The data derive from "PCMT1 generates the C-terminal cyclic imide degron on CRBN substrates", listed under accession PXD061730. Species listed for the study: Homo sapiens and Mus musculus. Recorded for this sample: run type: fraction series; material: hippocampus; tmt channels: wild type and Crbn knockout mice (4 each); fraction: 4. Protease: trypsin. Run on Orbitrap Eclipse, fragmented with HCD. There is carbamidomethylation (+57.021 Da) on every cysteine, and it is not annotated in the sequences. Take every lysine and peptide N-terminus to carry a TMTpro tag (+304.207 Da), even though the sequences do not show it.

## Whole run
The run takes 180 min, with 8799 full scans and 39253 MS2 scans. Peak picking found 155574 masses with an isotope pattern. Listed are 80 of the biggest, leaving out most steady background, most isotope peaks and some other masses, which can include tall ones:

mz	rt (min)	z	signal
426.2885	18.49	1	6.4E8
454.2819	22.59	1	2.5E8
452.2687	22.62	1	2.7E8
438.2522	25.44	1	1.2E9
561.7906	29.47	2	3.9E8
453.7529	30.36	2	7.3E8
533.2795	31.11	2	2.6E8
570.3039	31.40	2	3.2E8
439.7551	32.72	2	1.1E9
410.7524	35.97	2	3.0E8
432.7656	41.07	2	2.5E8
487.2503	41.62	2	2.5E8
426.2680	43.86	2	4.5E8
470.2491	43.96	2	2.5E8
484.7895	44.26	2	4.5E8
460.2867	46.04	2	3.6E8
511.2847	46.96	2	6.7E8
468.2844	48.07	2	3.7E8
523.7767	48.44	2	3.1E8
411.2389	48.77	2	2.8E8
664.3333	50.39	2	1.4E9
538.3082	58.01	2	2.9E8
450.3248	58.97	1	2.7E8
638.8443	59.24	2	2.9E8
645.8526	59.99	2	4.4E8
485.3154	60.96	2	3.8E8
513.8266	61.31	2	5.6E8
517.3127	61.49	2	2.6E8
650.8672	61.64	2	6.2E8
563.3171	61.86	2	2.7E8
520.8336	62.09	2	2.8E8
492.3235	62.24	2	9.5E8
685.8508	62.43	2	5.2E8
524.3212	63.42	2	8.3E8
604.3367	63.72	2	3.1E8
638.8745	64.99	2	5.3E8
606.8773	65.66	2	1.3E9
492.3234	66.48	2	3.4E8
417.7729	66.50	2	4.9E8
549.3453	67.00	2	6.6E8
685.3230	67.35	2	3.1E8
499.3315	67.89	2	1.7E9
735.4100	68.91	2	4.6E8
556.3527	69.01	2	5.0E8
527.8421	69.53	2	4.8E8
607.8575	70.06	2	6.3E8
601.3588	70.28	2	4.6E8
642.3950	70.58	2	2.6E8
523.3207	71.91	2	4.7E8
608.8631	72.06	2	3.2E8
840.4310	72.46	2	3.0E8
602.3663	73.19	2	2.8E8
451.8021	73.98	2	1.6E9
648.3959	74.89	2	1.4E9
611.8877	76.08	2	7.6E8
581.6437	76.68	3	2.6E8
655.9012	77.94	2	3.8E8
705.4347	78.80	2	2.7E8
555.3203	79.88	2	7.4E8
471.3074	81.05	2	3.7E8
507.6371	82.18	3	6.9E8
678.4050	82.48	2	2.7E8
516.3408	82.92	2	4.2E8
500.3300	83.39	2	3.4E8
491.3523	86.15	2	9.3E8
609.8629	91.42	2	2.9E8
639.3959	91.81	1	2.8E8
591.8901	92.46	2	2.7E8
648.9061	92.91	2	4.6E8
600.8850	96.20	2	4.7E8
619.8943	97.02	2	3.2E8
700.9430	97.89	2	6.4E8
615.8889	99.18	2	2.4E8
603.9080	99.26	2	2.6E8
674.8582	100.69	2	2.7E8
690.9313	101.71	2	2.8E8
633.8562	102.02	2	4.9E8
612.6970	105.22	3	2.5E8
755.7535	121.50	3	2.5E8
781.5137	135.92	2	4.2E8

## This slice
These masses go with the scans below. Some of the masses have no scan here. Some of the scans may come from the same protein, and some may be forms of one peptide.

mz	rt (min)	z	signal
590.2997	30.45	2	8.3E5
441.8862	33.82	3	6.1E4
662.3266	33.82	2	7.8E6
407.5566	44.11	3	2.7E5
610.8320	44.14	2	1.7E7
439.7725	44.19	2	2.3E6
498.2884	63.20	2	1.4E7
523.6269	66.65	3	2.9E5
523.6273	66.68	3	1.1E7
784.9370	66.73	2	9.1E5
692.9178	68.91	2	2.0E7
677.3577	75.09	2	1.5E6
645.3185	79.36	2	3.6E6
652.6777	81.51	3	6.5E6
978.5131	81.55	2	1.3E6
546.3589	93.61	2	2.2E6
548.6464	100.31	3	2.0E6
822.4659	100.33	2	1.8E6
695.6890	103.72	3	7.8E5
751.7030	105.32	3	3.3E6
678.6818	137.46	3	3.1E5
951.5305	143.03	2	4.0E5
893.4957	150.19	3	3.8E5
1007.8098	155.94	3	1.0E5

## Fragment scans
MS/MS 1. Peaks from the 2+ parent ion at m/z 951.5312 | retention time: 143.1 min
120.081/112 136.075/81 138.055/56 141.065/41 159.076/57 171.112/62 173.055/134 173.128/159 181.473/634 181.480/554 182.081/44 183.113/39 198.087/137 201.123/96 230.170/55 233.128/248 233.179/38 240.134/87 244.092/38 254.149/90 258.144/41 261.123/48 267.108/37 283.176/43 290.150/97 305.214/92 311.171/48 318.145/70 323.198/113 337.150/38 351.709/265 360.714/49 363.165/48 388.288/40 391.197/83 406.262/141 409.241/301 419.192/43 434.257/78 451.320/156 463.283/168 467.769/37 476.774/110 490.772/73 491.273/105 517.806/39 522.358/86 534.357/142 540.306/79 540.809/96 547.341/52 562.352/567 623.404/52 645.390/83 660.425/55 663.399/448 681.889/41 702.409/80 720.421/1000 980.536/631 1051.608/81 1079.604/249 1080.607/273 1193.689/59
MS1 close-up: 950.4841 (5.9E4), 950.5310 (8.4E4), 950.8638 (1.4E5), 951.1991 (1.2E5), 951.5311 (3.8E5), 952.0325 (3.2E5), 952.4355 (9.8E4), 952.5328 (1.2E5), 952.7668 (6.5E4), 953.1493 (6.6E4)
Likeliest peptide: not identified

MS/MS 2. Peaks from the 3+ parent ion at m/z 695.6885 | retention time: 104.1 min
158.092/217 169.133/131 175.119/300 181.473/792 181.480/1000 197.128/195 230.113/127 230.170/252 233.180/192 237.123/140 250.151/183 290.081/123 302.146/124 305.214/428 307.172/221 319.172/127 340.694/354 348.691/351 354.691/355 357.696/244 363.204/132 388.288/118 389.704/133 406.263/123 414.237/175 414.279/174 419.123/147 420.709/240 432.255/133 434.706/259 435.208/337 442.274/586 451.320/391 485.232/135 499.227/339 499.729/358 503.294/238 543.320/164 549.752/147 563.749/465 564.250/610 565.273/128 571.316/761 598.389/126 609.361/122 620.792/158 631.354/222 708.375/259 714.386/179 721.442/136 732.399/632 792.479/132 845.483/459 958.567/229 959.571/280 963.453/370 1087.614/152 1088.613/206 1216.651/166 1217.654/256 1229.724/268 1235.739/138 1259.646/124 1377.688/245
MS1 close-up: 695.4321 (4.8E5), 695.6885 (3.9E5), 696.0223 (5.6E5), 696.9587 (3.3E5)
Likeliest peptide: HEHCEELLTQALSGR isolated at M+1 (99%)
From: Arf-GAP with SH3 domain, ANK repeat and PH domain-containing protein 2 (Asap2, Q7SIG6)
Peak annotations:
mz,ion
175.119,y1
319.172,y3
432.255,y4
503.294,y5
631.354,y6
732.399,y7
845.483,y8
958.567,y9
1087.614,y10
1216.651,y11
442.274,b1
571.316,b2
708.375,b3
354.691,b3²⁺
434.706,b4²⁺
499.227,b5²⁺
563.749,b6²⁺
158.092,y1-NH3
302.146,y3-NH3
307.172,y6-H2O²⁺
714.386,y7-H2O
357.696,y7-H2O²⁺
414.237,y8-H2O²⁺
414.279,a1
543.320,a2
230.113,TQ internal
290.081,CE internal
419.123,CEE internal
305.214,cleaved tag
435.208,b4²⁺+i
499.729,b5²⁺+i
564.250,b6²⁺+i
959.571,y9+i
1088.613,y10+i
1217.654,y11+i

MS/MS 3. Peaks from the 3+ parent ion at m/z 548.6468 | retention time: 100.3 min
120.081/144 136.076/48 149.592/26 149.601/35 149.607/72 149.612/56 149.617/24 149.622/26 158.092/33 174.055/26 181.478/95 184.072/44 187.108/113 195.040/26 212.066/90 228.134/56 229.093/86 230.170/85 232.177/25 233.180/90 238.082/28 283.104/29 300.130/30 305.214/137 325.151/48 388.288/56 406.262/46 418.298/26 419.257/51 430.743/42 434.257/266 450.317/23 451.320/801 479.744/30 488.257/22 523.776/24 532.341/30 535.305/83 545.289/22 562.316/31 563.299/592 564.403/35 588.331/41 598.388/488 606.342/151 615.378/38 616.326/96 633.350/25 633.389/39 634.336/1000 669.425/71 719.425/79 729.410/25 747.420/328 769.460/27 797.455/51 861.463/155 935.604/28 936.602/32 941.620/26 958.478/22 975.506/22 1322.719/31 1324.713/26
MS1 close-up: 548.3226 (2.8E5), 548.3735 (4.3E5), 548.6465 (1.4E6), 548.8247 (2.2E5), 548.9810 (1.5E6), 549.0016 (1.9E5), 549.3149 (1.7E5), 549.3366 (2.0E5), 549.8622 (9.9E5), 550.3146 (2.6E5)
Likeliest peptide: EEALNNAFK (99%)
From: Arf-GAP with SH3 domain, ANK repeat and PH domain-containing protein 2 (Asap2, Q7SIG6)
Peak annotations:
mz,ion
451.320,y1
598.388,y2
669.425,y3
434.257,b1
563.299,b2
634.336,b3
747.420,b4
861.463,b5
975.506,b6
545.289,b2-H2O
616.326,b3-H2O
729.410,b4-H2O
958.478,b6-NH3
406.262,a1
535.305,a2
606.342,a3
719.425,a4
228.134,LN internal
229.093,NN internal
300.130,NNA internal
120.081,immonium F
305.214,cleaved tag

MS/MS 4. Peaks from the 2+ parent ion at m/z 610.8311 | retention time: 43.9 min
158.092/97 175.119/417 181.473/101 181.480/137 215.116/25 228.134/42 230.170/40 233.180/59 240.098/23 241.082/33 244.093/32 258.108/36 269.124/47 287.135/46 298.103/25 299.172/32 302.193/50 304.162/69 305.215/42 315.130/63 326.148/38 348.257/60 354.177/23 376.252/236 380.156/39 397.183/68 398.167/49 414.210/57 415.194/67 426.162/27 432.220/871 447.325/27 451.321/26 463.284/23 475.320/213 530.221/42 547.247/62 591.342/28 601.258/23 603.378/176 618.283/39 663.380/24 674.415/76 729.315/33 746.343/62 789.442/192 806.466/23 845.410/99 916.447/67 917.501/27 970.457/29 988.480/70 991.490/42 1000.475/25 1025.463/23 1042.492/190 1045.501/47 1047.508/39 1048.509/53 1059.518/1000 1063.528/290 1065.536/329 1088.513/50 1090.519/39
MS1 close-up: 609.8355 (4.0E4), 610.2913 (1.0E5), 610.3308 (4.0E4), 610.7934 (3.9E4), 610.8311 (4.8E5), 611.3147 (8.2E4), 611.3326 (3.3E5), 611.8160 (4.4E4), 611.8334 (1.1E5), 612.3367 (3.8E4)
Likeliest peptide: AVQADQER (99%)
From: Leucine-rich repeat-containing protein 59 (Lrrc59, Q922Q8)
Peak annotations:
mz,ion
175.119,y1
304.162,y2
432.220,y3
547.247,y4
618.283,y5
746.343,y6
845.410,y7
376.252,b1
475.320,b2
603.378,b3
674.415,b4
789.442,b5
917.501,b6
158.092,y1-NH3
287.135,y2-NH3
414.210,y3-H2O
415.194,y3-NH3
530.221,y4-NH3
601.258,y5-NH3
729.315,y6-NH3
348.257,a1
447.325,a2
228.134,VQ internal
240.098,QE-H2O internal
244.093,DQ internal
258.108,QE internal
299.172,VQA internal
315.130,QAD internal
305.215,cleaved tag

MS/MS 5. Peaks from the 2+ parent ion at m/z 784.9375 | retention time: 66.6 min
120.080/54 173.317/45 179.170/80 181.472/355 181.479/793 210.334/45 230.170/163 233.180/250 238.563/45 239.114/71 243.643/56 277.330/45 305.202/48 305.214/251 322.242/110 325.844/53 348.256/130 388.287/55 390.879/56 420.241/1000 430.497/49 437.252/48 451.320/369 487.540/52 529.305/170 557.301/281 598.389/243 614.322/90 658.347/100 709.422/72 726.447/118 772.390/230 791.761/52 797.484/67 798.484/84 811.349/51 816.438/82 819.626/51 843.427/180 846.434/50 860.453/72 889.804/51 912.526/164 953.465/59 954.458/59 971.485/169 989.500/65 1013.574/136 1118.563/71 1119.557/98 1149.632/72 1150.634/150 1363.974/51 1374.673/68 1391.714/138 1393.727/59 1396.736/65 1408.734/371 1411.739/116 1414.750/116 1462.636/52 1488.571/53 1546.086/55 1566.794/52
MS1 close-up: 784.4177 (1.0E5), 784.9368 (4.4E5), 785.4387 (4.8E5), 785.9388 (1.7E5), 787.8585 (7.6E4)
Likeliest peptide: DHTNAQFK (99%)
From: NADH dehydrogenase [ubiquinone] iron-sulfur protein 3, mitochondrial (Ndufs3, Q9DCT2)
Peak annotations:
mz,ion
451.320,y1
598.389,y2
726.447,y3
797.484,y4
1149.632,y7
420.241,b1
557.301,b2
658.347,b3
772.390,b4
843.427,b5
971.485,b6
1118.563,b7
709.422,y3-NH3
954.458,b6-NH3
529.305,a2
120.080,immonium F
305.214,cleaved tag

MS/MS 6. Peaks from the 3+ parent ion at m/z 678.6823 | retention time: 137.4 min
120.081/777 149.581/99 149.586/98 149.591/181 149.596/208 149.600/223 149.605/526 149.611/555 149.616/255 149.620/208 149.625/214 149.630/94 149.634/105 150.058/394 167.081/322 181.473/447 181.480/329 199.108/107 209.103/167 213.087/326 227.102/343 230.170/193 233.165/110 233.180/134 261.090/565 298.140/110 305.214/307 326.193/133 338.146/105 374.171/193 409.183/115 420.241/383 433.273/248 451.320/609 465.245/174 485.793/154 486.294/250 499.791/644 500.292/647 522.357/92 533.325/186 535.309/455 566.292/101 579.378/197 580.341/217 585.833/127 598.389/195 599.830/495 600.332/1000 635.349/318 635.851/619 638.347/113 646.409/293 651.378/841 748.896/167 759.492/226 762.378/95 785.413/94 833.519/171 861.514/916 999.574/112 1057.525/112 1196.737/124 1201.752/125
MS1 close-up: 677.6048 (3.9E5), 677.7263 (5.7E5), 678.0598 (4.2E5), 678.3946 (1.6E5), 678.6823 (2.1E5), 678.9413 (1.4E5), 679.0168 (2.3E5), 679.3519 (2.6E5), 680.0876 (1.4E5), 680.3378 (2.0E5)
Likeliest peptide: QFAPIHAEAPEFIEM (99%)
From: ATP synthase F(1) complex catalytic subunit beta, mitochondrial (Atp5f1b, P56480)
Peak annotations:
mz,ion
150.058,y1
433.273,b1
580.341,b2
651.378,b3
861.514,b5
499.791,b6²⁺
535.309,b7²⁺
599.830,b8²⁺
635.349,b9²⁺
261.090,y2-H2O
374.171,y3-H2O
833.519,a5
298.140,EAP internal
338.146,HAE internal
409.183,HAEA internal
120.081,immonium F
305.214,cleaved tag
500.292,b6²⁺+i

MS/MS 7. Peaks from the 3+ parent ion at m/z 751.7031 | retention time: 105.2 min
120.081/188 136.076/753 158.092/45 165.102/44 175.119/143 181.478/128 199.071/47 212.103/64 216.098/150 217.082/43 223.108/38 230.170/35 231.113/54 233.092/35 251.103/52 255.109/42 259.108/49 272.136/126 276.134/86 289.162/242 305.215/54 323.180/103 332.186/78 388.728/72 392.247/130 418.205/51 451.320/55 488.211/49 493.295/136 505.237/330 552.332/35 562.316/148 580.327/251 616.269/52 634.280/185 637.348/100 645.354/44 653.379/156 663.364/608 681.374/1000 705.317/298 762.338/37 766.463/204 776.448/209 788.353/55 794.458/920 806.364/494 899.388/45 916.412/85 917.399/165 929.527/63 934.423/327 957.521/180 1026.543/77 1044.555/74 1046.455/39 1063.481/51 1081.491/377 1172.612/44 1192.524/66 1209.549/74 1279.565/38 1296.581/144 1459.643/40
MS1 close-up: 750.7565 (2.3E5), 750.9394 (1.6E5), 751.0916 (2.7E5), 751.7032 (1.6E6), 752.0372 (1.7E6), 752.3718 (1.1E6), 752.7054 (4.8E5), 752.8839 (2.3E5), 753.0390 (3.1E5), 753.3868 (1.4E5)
Likeliest peptide: STSTLYSQFQTAESENR (99%)
From: Myotubularin-related protein 5 (Sbf1, Q6ZPE2)
Peak annotations:
mz,ion
175.119,y1
289.162,y2
418.205,y3
505.237,y4
634.280,y5
705.317,y6
806.364,y7
934.423,y8
1081.491,y9
1209.549,y10
1296.581,y11
1459.643,y12
392.247,b1
493.295,b2
580.327,b3
681.374,b4
794.458,b5
957.521,b6
1044.555,b7
1172.612,b8
158.092,y1-NH3
272.136,y2-NH3
488.211,y4-NH3
616.269,y5-H2O
788.353,y7-H2O
916.412,y8-H2O
917.399,y8-NH3
1063.481,y9-H2O
1192.524,y10-NH3
1279.565,y11-NH3
562.316,b3-H2O
663.364,b4-H2O
776.448,b5-H2O
1026.543,b7-H2O
552.332,a3
653.379,a4
766.463,a5
929.527,a6
199.071,ES-H2O internal
216.098,SQ internal
217.082,ES internal
223.108,YS-CO internal
233.092,YS-H2O internal
251.103,YS internal
276.134,QF internal
120.081,immonium F
136.076,immonium Y
305.215,cleaved tag

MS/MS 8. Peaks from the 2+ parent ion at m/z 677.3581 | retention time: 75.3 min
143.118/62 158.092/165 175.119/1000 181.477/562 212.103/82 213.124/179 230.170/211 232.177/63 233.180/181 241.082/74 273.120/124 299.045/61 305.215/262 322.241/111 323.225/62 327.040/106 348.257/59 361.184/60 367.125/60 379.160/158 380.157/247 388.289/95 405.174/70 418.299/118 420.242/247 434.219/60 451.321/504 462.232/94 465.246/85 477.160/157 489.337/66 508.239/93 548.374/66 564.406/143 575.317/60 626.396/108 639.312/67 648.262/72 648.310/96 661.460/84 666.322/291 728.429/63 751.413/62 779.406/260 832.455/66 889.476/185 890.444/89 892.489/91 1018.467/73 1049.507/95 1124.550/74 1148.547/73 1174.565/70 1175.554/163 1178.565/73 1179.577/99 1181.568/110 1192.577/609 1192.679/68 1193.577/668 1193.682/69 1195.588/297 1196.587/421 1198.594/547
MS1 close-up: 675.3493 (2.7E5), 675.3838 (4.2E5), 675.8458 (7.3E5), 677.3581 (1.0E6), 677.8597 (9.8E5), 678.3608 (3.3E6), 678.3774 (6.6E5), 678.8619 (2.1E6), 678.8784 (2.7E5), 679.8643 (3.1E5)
Likeliest peptide: CGGSLLTADR (99%)
From: Osteopetrosis-associated transmembrane protein 1 (Ostm1, Q8BGT0)
Peak annotations:
mz,ion
175.119,y1
361.184,y3
462.232,y4
575.317,y5
832.455,y8
889.476,y9
465.246,b1
666.322,b4
779.406,b5
892.489,b6
158.092,y1-NH3
273.120,y2-NH3
648.310,b4-H2O
751.413,a5
305.215,cleaved tag

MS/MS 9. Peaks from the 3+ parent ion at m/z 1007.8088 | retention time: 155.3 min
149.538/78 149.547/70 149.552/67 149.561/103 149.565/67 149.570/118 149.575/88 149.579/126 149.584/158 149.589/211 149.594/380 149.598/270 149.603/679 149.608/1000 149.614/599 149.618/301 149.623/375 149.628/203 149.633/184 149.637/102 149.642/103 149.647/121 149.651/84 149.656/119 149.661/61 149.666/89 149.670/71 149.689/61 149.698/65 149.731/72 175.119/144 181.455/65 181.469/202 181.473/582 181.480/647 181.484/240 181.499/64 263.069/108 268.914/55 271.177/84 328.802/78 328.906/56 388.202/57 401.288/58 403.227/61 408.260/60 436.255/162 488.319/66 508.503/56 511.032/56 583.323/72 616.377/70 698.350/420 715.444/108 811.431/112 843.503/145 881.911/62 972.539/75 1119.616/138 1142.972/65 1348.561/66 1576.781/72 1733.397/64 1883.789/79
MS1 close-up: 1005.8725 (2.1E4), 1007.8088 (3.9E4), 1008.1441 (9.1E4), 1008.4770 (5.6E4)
Likeliest peptide: MFDLNGDGEVDM[Oxidation]EEFEQVQSIIR (99%)
From: Calcium uptake protein 1, mitochondrial (Micu1, Q8VCX5)
Peak annotations:
mz,ion
175.119,y1
401.288,y3
488.319,y4
616.377,y5
715.444,y6
843.503,y7
972.539,y8
1119.616,y9
436.255,b1
583.323,b2
698.350,b3
811.431,b4
271.177,y2-NH3
408.260,a1

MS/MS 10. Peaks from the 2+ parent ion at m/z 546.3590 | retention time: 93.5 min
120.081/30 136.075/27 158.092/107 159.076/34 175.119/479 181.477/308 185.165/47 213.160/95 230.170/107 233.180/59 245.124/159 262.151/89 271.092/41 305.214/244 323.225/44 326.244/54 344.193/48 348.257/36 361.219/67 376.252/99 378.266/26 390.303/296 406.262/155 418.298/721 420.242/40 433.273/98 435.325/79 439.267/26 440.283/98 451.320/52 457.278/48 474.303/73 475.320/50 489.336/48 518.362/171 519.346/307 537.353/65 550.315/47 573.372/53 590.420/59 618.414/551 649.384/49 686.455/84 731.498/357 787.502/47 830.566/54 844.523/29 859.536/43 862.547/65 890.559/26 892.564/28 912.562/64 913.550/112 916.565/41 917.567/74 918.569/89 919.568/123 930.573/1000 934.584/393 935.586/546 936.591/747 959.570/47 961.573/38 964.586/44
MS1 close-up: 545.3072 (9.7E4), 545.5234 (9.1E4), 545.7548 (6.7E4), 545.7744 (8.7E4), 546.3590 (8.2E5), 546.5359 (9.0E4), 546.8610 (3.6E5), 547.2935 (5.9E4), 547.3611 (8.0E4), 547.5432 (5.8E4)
Likeliest peptide: TLVLVSR (98%)
From: Myotubularin-related protein 5 (Sbf1, Q6ZPE2)
Peak annotations:
mz,ion
175.119,y1
262.151,y2
361.219,y3
474.303,y4
573.372,y5
686.455,y6
406.262,b1
519.346,b2
618.414,b3
731.498,b4
830.566,b5
158.092,y1-NH3
245.124,y2-NH3
344.193,y3-NH3
457.278,y4-NH3
378.266,a1
590.420,a3
537.353,precursor-H2O²⁺
326.244,LVL internal
305.214,cleaved tag

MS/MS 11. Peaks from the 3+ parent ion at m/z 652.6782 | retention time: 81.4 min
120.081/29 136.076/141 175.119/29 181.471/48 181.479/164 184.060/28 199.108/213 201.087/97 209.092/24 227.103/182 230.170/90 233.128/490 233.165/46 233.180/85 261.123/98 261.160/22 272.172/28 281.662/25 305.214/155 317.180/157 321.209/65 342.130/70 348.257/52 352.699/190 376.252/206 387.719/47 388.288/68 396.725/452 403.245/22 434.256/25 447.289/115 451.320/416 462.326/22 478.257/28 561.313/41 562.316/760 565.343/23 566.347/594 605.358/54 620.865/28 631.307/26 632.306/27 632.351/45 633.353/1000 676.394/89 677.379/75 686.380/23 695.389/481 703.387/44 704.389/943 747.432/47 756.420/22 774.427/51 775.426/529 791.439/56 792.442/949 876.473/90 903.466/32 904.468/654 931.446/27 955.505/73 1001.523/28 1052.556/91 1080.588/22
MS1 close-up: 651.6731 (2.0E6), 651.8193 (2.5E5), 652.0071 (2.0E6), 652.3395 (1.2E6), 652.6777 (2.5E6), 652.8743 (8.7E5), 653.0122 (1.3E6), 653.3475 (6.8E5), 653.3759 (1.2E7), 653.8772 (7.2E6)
Likeliest peptide: AADAAAEPYPEDK (99%)
From: Calcium uptake protein 1, mitochondrial (Micu1, Q8VCX5)
Peak annotations:
mz,ion
451.320,y1
566.347,y2
695.389,y3
792.442,y4
396.725,y4²⁺
955.505,y5
478.257,y5²⁺
1052.556,y6
376.252,b1
447.289,b2
562.316,b3
633.353,b4
704.389,b5
775.426,b6
904.468,b7
1001.523,b8
677.379,y3-H2O
774.427,y4-H2O
387.719,y4-H2O²⁺
686.380,b5-H2O
348.257,a1
605.358,a4
676.394,a5
747.432,a6
876.473,a7
199.108,EP-CO internal
201.087,AE internal
209.092,EP-H2O internal
227.103,EP internal
233.128,PY-CO internal
261.123,PY internal
342.130,PED internal
136.076,immonium Y
305.214,cleaved tag

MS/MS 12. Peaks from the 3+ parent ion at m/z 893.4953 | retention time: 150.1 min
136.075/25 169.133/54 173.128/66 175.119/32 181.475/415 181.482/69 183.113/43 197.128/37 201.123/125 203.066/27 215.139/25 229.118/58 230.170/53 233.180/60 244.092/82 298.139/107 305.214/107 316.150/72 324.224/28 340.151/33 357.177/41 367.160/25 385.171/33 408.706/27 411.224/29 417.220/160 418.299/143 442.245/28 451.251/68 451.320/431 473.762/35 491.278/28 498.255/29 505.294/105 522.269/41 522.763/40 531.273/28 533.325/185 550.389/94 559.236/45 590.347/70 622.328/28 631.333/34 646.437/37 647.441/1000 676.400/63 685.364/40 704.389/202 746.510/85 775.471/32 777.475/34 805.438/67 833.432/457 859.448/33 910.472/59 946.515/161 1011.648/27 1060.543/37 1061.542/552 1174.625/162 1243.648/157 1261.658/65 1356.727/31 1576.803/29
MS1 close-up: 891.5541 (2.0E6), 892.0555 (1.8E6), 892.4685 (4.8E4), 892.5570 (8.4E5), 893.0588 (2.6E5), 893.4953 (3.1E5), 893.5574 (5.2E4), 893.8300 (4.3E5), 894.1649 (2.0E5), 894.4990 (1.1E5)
Likeliest peptide: LDGNELDLSLSDLNEVPVK (99%)
From: Leucine-rich repeat-containing protein 59 (Lrrc59, Q922Q8)
Peak annotations:
mz,ion
451.320,y1
550.389,y2
647.441,y3
324.224,y3²⁺
746.510,y4
418.299,b1
533.325,b2
590.347,b3
704.389,b4
833.432,b5
946.515,b6
1061.542,b7
1174.625,b8
1261.658,b9
1576.803,b12
1243.648,b9-H2O
1356.727,b10-H2O
805.438,a5
169.133,VP-CO internal
173.128,LS-CO internal
183.113,LS-H2O internal
197.128,VP internal
201.123,LS internal
203.066,SD internal
229.118,LD internal
244.092,NE internal
298.139,DLS-H2O internal
316.150,DLS internal
357.177,NEL internal
305.214,cleaved tag

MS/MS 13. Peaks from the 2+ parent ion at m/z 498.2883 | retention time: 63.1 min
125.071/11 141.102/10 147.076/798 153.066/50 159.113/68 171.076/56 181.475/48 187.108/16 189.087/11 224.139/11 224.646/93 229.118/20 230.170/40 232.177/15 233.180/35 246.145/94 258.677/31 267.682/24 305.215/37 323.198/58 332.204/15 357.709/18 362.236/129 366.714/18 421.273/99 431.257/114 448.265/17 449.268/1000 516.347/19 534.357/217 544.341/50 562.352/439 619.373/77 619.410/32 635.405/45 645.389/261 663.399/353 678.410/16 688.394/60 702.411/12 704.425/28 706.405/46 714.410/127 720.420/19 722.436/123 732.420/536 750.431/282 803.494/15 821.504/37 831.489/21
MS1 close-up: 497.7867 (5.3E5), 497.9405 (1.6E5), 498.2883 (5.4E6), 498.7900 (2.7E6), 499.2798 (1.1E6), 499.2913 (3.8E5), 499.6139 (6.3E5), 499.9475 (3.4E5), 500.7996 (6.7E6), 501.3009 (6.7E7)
Likeliest peptide: GSITSVQ (99%)
From: ATP synthase F(1) complex catalytic subunit beta, mitochondrial (Atp5f1b, P56480)
Peak annotations:
mz,ion
147.076,y1
246.145,y2
362.236,b1
449.268,b2
562.352,b3
663.399,b4
750.431,b5
229.118,y2-NH3
431.257,b2-H2O
544.341,b3-H2O
645.389,b4-H2O
732.420,b5-H2O
831.489,b6-H2O
421.273,a2
534.357,a3
635.405,a4
722.436,a5
159.113,SV-CO internal
171.076,TS-H2O internal
187.108,SV internal
189.087,TS internal
305.215,cleaved tag

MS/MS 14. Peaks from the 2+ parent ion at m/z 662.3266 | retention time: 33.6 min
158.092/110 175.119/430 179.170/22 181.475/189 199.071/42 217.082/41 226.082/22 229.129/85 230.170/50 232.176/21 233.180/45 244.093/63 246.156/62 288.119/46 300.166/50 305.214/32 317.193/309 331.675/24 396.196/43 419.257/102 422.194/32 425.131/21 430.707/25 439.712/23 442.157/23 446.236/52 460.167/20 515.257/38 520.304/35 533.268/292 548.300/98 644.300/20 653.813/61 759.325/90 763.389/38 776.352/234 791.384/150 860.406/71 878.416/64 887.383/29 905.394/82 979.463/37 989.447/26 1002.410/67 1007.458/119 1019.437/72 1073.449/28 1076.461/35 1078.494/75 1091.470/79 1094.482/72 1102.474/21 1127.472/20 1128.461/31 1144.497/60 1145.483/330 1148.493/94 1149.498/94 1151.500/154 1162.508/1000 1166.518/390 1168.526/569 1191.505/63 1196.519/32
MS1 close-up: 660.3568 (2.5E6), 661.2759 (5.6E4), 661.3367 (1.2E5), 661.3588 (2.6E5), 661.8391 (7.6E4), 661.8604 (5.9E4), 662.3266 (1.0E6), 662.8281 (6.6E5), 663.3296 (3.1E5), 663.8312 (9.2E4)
Likeliest peptide: NENESEAAR (99%)
From: Vacuolar protein sorting-associated protein 4A (Vps4a, Q8VEJ9)
Peak annotations:
mz,ion
175.119,y1
246.156,y2
317.193,y3
446.236,y4
533.268,y5
776.352,y7
905.394,y8
419.257,b1
548.300,b2
791.384,b4
878.416,b5
1007.458,b6
1078.494,b7
158.092,y1-NH3
229.129,y2-NH3
300.166,y3-NH3
515.257,y5-H2O
644.300,y6-H2O
759.325,y7-NH3
887.383,y8-H2O
860.406,b5-H2O
989.447,b6-H2O
520.304,a2
763.389,a4
979.463,a6
653.813,precursor-NH3²⁺
288.119,SEA internal
460.167,ENES internal
305.214,cleaved tag

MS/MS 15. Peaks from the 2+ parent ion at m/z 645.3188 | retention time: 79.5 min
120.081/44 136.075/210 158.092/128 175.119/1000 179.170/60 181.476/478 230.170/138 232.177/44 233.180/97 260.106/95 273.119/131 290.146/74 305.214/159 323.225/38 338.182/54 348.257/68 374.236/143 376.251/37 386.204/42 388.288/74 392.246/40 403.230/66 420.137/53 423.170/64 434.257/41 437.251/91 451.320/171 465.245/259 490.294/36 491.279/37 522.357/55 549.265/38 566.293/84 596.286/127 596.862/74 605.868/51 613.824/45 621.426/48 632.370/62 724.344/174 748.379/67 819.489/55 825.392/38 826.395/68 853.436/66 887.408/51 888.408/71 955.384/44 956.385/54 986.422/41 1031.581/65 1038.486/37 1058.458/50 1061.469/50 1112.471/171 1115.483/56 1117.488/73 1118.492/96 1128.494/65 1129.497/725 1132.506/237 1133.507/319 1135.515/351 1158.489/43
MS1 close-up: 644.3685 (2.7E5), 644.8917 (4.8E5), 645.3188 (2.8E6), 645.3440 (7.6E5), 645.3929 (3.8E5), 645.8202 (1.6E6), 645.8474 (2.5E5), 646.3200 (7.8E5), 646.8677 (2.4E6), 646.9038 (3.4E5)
Likeliest peptide: CMQYLDR (99%)
From: Vacuolar protein sorting-associated protein 4A (Vps4a, Q8VEJ9)
Peak annotations:
mz,ion
175.119,y1
290.146,y2
403.230,y3
566.293,y4
825.392,y6
465.245,b1
596.286,b2
724.344,b3
887.408,b4
158.092,y1-NH3
273.119,y2-NH3
386.204,y3-NH3
549.265,y4-NH3
437.251,a1
423.170,MQY internal
136.075,immonium Y
305.214,cleaved tag

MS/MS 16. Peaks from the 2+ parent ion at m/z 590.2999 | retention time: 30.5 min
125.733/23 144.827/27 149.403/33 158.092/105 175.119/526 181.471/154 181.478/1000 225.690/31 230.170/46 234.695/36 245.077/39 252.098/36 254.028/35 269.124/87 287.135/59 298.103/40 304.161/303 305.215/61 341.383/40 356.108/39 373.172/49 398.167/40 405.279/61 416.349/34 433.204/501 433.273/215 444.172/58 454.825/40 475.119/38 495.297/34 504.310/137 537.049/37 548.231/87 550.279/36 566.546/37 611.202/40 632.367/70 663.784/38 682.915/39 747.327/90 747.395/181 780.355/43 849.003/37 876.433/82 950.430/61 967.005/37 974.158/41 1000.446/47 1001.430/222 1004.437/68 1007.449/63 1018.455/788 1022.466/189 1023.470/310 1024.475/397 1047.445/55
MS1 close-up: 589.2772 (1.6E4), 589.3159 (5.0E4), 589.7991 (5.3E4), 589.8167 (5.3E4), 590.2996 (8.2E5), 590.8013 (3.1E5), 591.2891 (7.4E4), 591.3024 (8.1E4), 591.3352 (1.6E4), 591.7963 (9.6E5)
Likeliest peptide: QAQDEER (99%)
From: Arf-GAP with SH3 domain, ANK repeat and PH domain-containing protein 2 (Asap2, Q7SIG6)
Peak annotations:
mz,ion
175.119,y1
304.161,y2
433.204,y3
548.231,y4
747.327,y6
433.273,b1
504.310,b2
632.367,b3
747.395,b4
876.433,b5
158.092,y1-NH3
287.135,y2-NH3
405.279,a1
444.172,AQDE internal
305.215,cleaved tag

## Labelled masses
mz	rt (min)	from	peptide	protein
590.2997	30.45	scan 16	QAQDEER	Asap2
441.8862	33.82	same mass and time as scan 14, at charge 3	NENESEAAR	Vps4a
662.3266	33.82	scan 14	NENESEAAR	Vps4a
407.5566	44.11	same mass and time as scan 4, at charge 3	AVQADQER	Lrrc59
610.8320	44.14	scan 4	AVQADQER	Lrrc59
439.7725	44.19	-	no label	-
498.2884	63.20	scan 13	GSITSVQ	Atp5f1b
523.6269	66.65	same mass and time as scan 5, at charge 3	DHTNAQFK	Ndufs3
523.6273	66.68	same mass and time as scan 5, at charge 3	DHTNAQFK	Ndufs3
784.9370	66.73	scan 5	DHTNAQFK	Ndufs3
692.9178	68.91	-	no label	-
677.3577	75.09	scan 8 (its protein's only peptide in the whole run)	CGGSLLTADR	Ostm1 (rests on one peptide)
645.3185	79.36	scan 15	CMQYLDR	Vps4a
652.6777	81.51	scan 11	AADAAAEPYPEDK	Micu1
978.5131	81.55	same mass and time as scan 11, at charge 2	AADAAAEPYPEDK	Micu1
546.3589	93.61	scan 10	TLVLVSR	Sbf1
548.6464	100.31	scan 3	EEALNNAFK	Asap2
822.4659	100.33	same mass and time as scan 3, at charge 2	EEALNNAFK	Asap2
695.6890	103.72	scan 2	HEHCEELLTQALSGR isolated at M+1	Asap2
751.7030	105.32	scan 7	STSTLYSQFQTAESENR	Sbf1
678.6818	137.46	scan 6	QFAPIHAEAPEFIEM	Atp5f1b
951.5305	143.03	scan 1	no label	-
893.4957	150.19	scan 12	LDGNELDLSLSDLNEVPVK	Lrrc59
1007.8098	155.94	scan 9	MFDLNGDGEVDM[Oxidation]EEFEQVQSIIR	Micu1

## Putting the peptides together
- Scans 2, 3 and 16: 3 peptides of Arf-GAP with SH3 domain, ANK repeat and PH domain-containing protein 2 (Asap2, Q7SIG6). These scans cover residues 257-263, 400-408 and 669-683 of its 958 residues.
- Scans 4 and 12: 2 peptides of Leucine-rich repeat-containing protein 59 (Lrrc59, Q922Q8). These scans cover residues 15-33 and 150-157 of its 307 residues.
- Scans 6 and 13: 2 peptides of ATP synthase F(1) complex catalytic subunit beta, mitochondrial (Atp5f1b, P56480). These scans cover residues 162-176 and 352-358 of its 529 residues.
- Scans 7 and 10: 2 peptides of Myotubularin-related protein 5 (Sbf1, Q6ZPE2). These scans cover residues 132-138 and 1746-1762 of its 1867 residues.
- Scans 9 and 11: 2 peptides of Calcium uptake protein 1, mitochondrial (Micu1, Q8VCX5). These scans cover residues 89-101 and 231-253 of its 477 residues.
- Scans 14 and 15: 2 peptides of Vacuolar protein sorting-associated protein 4A (Vps4a, Q8VEJ9). These scans cover residues 60-66 and 237-245 of its 437 residues.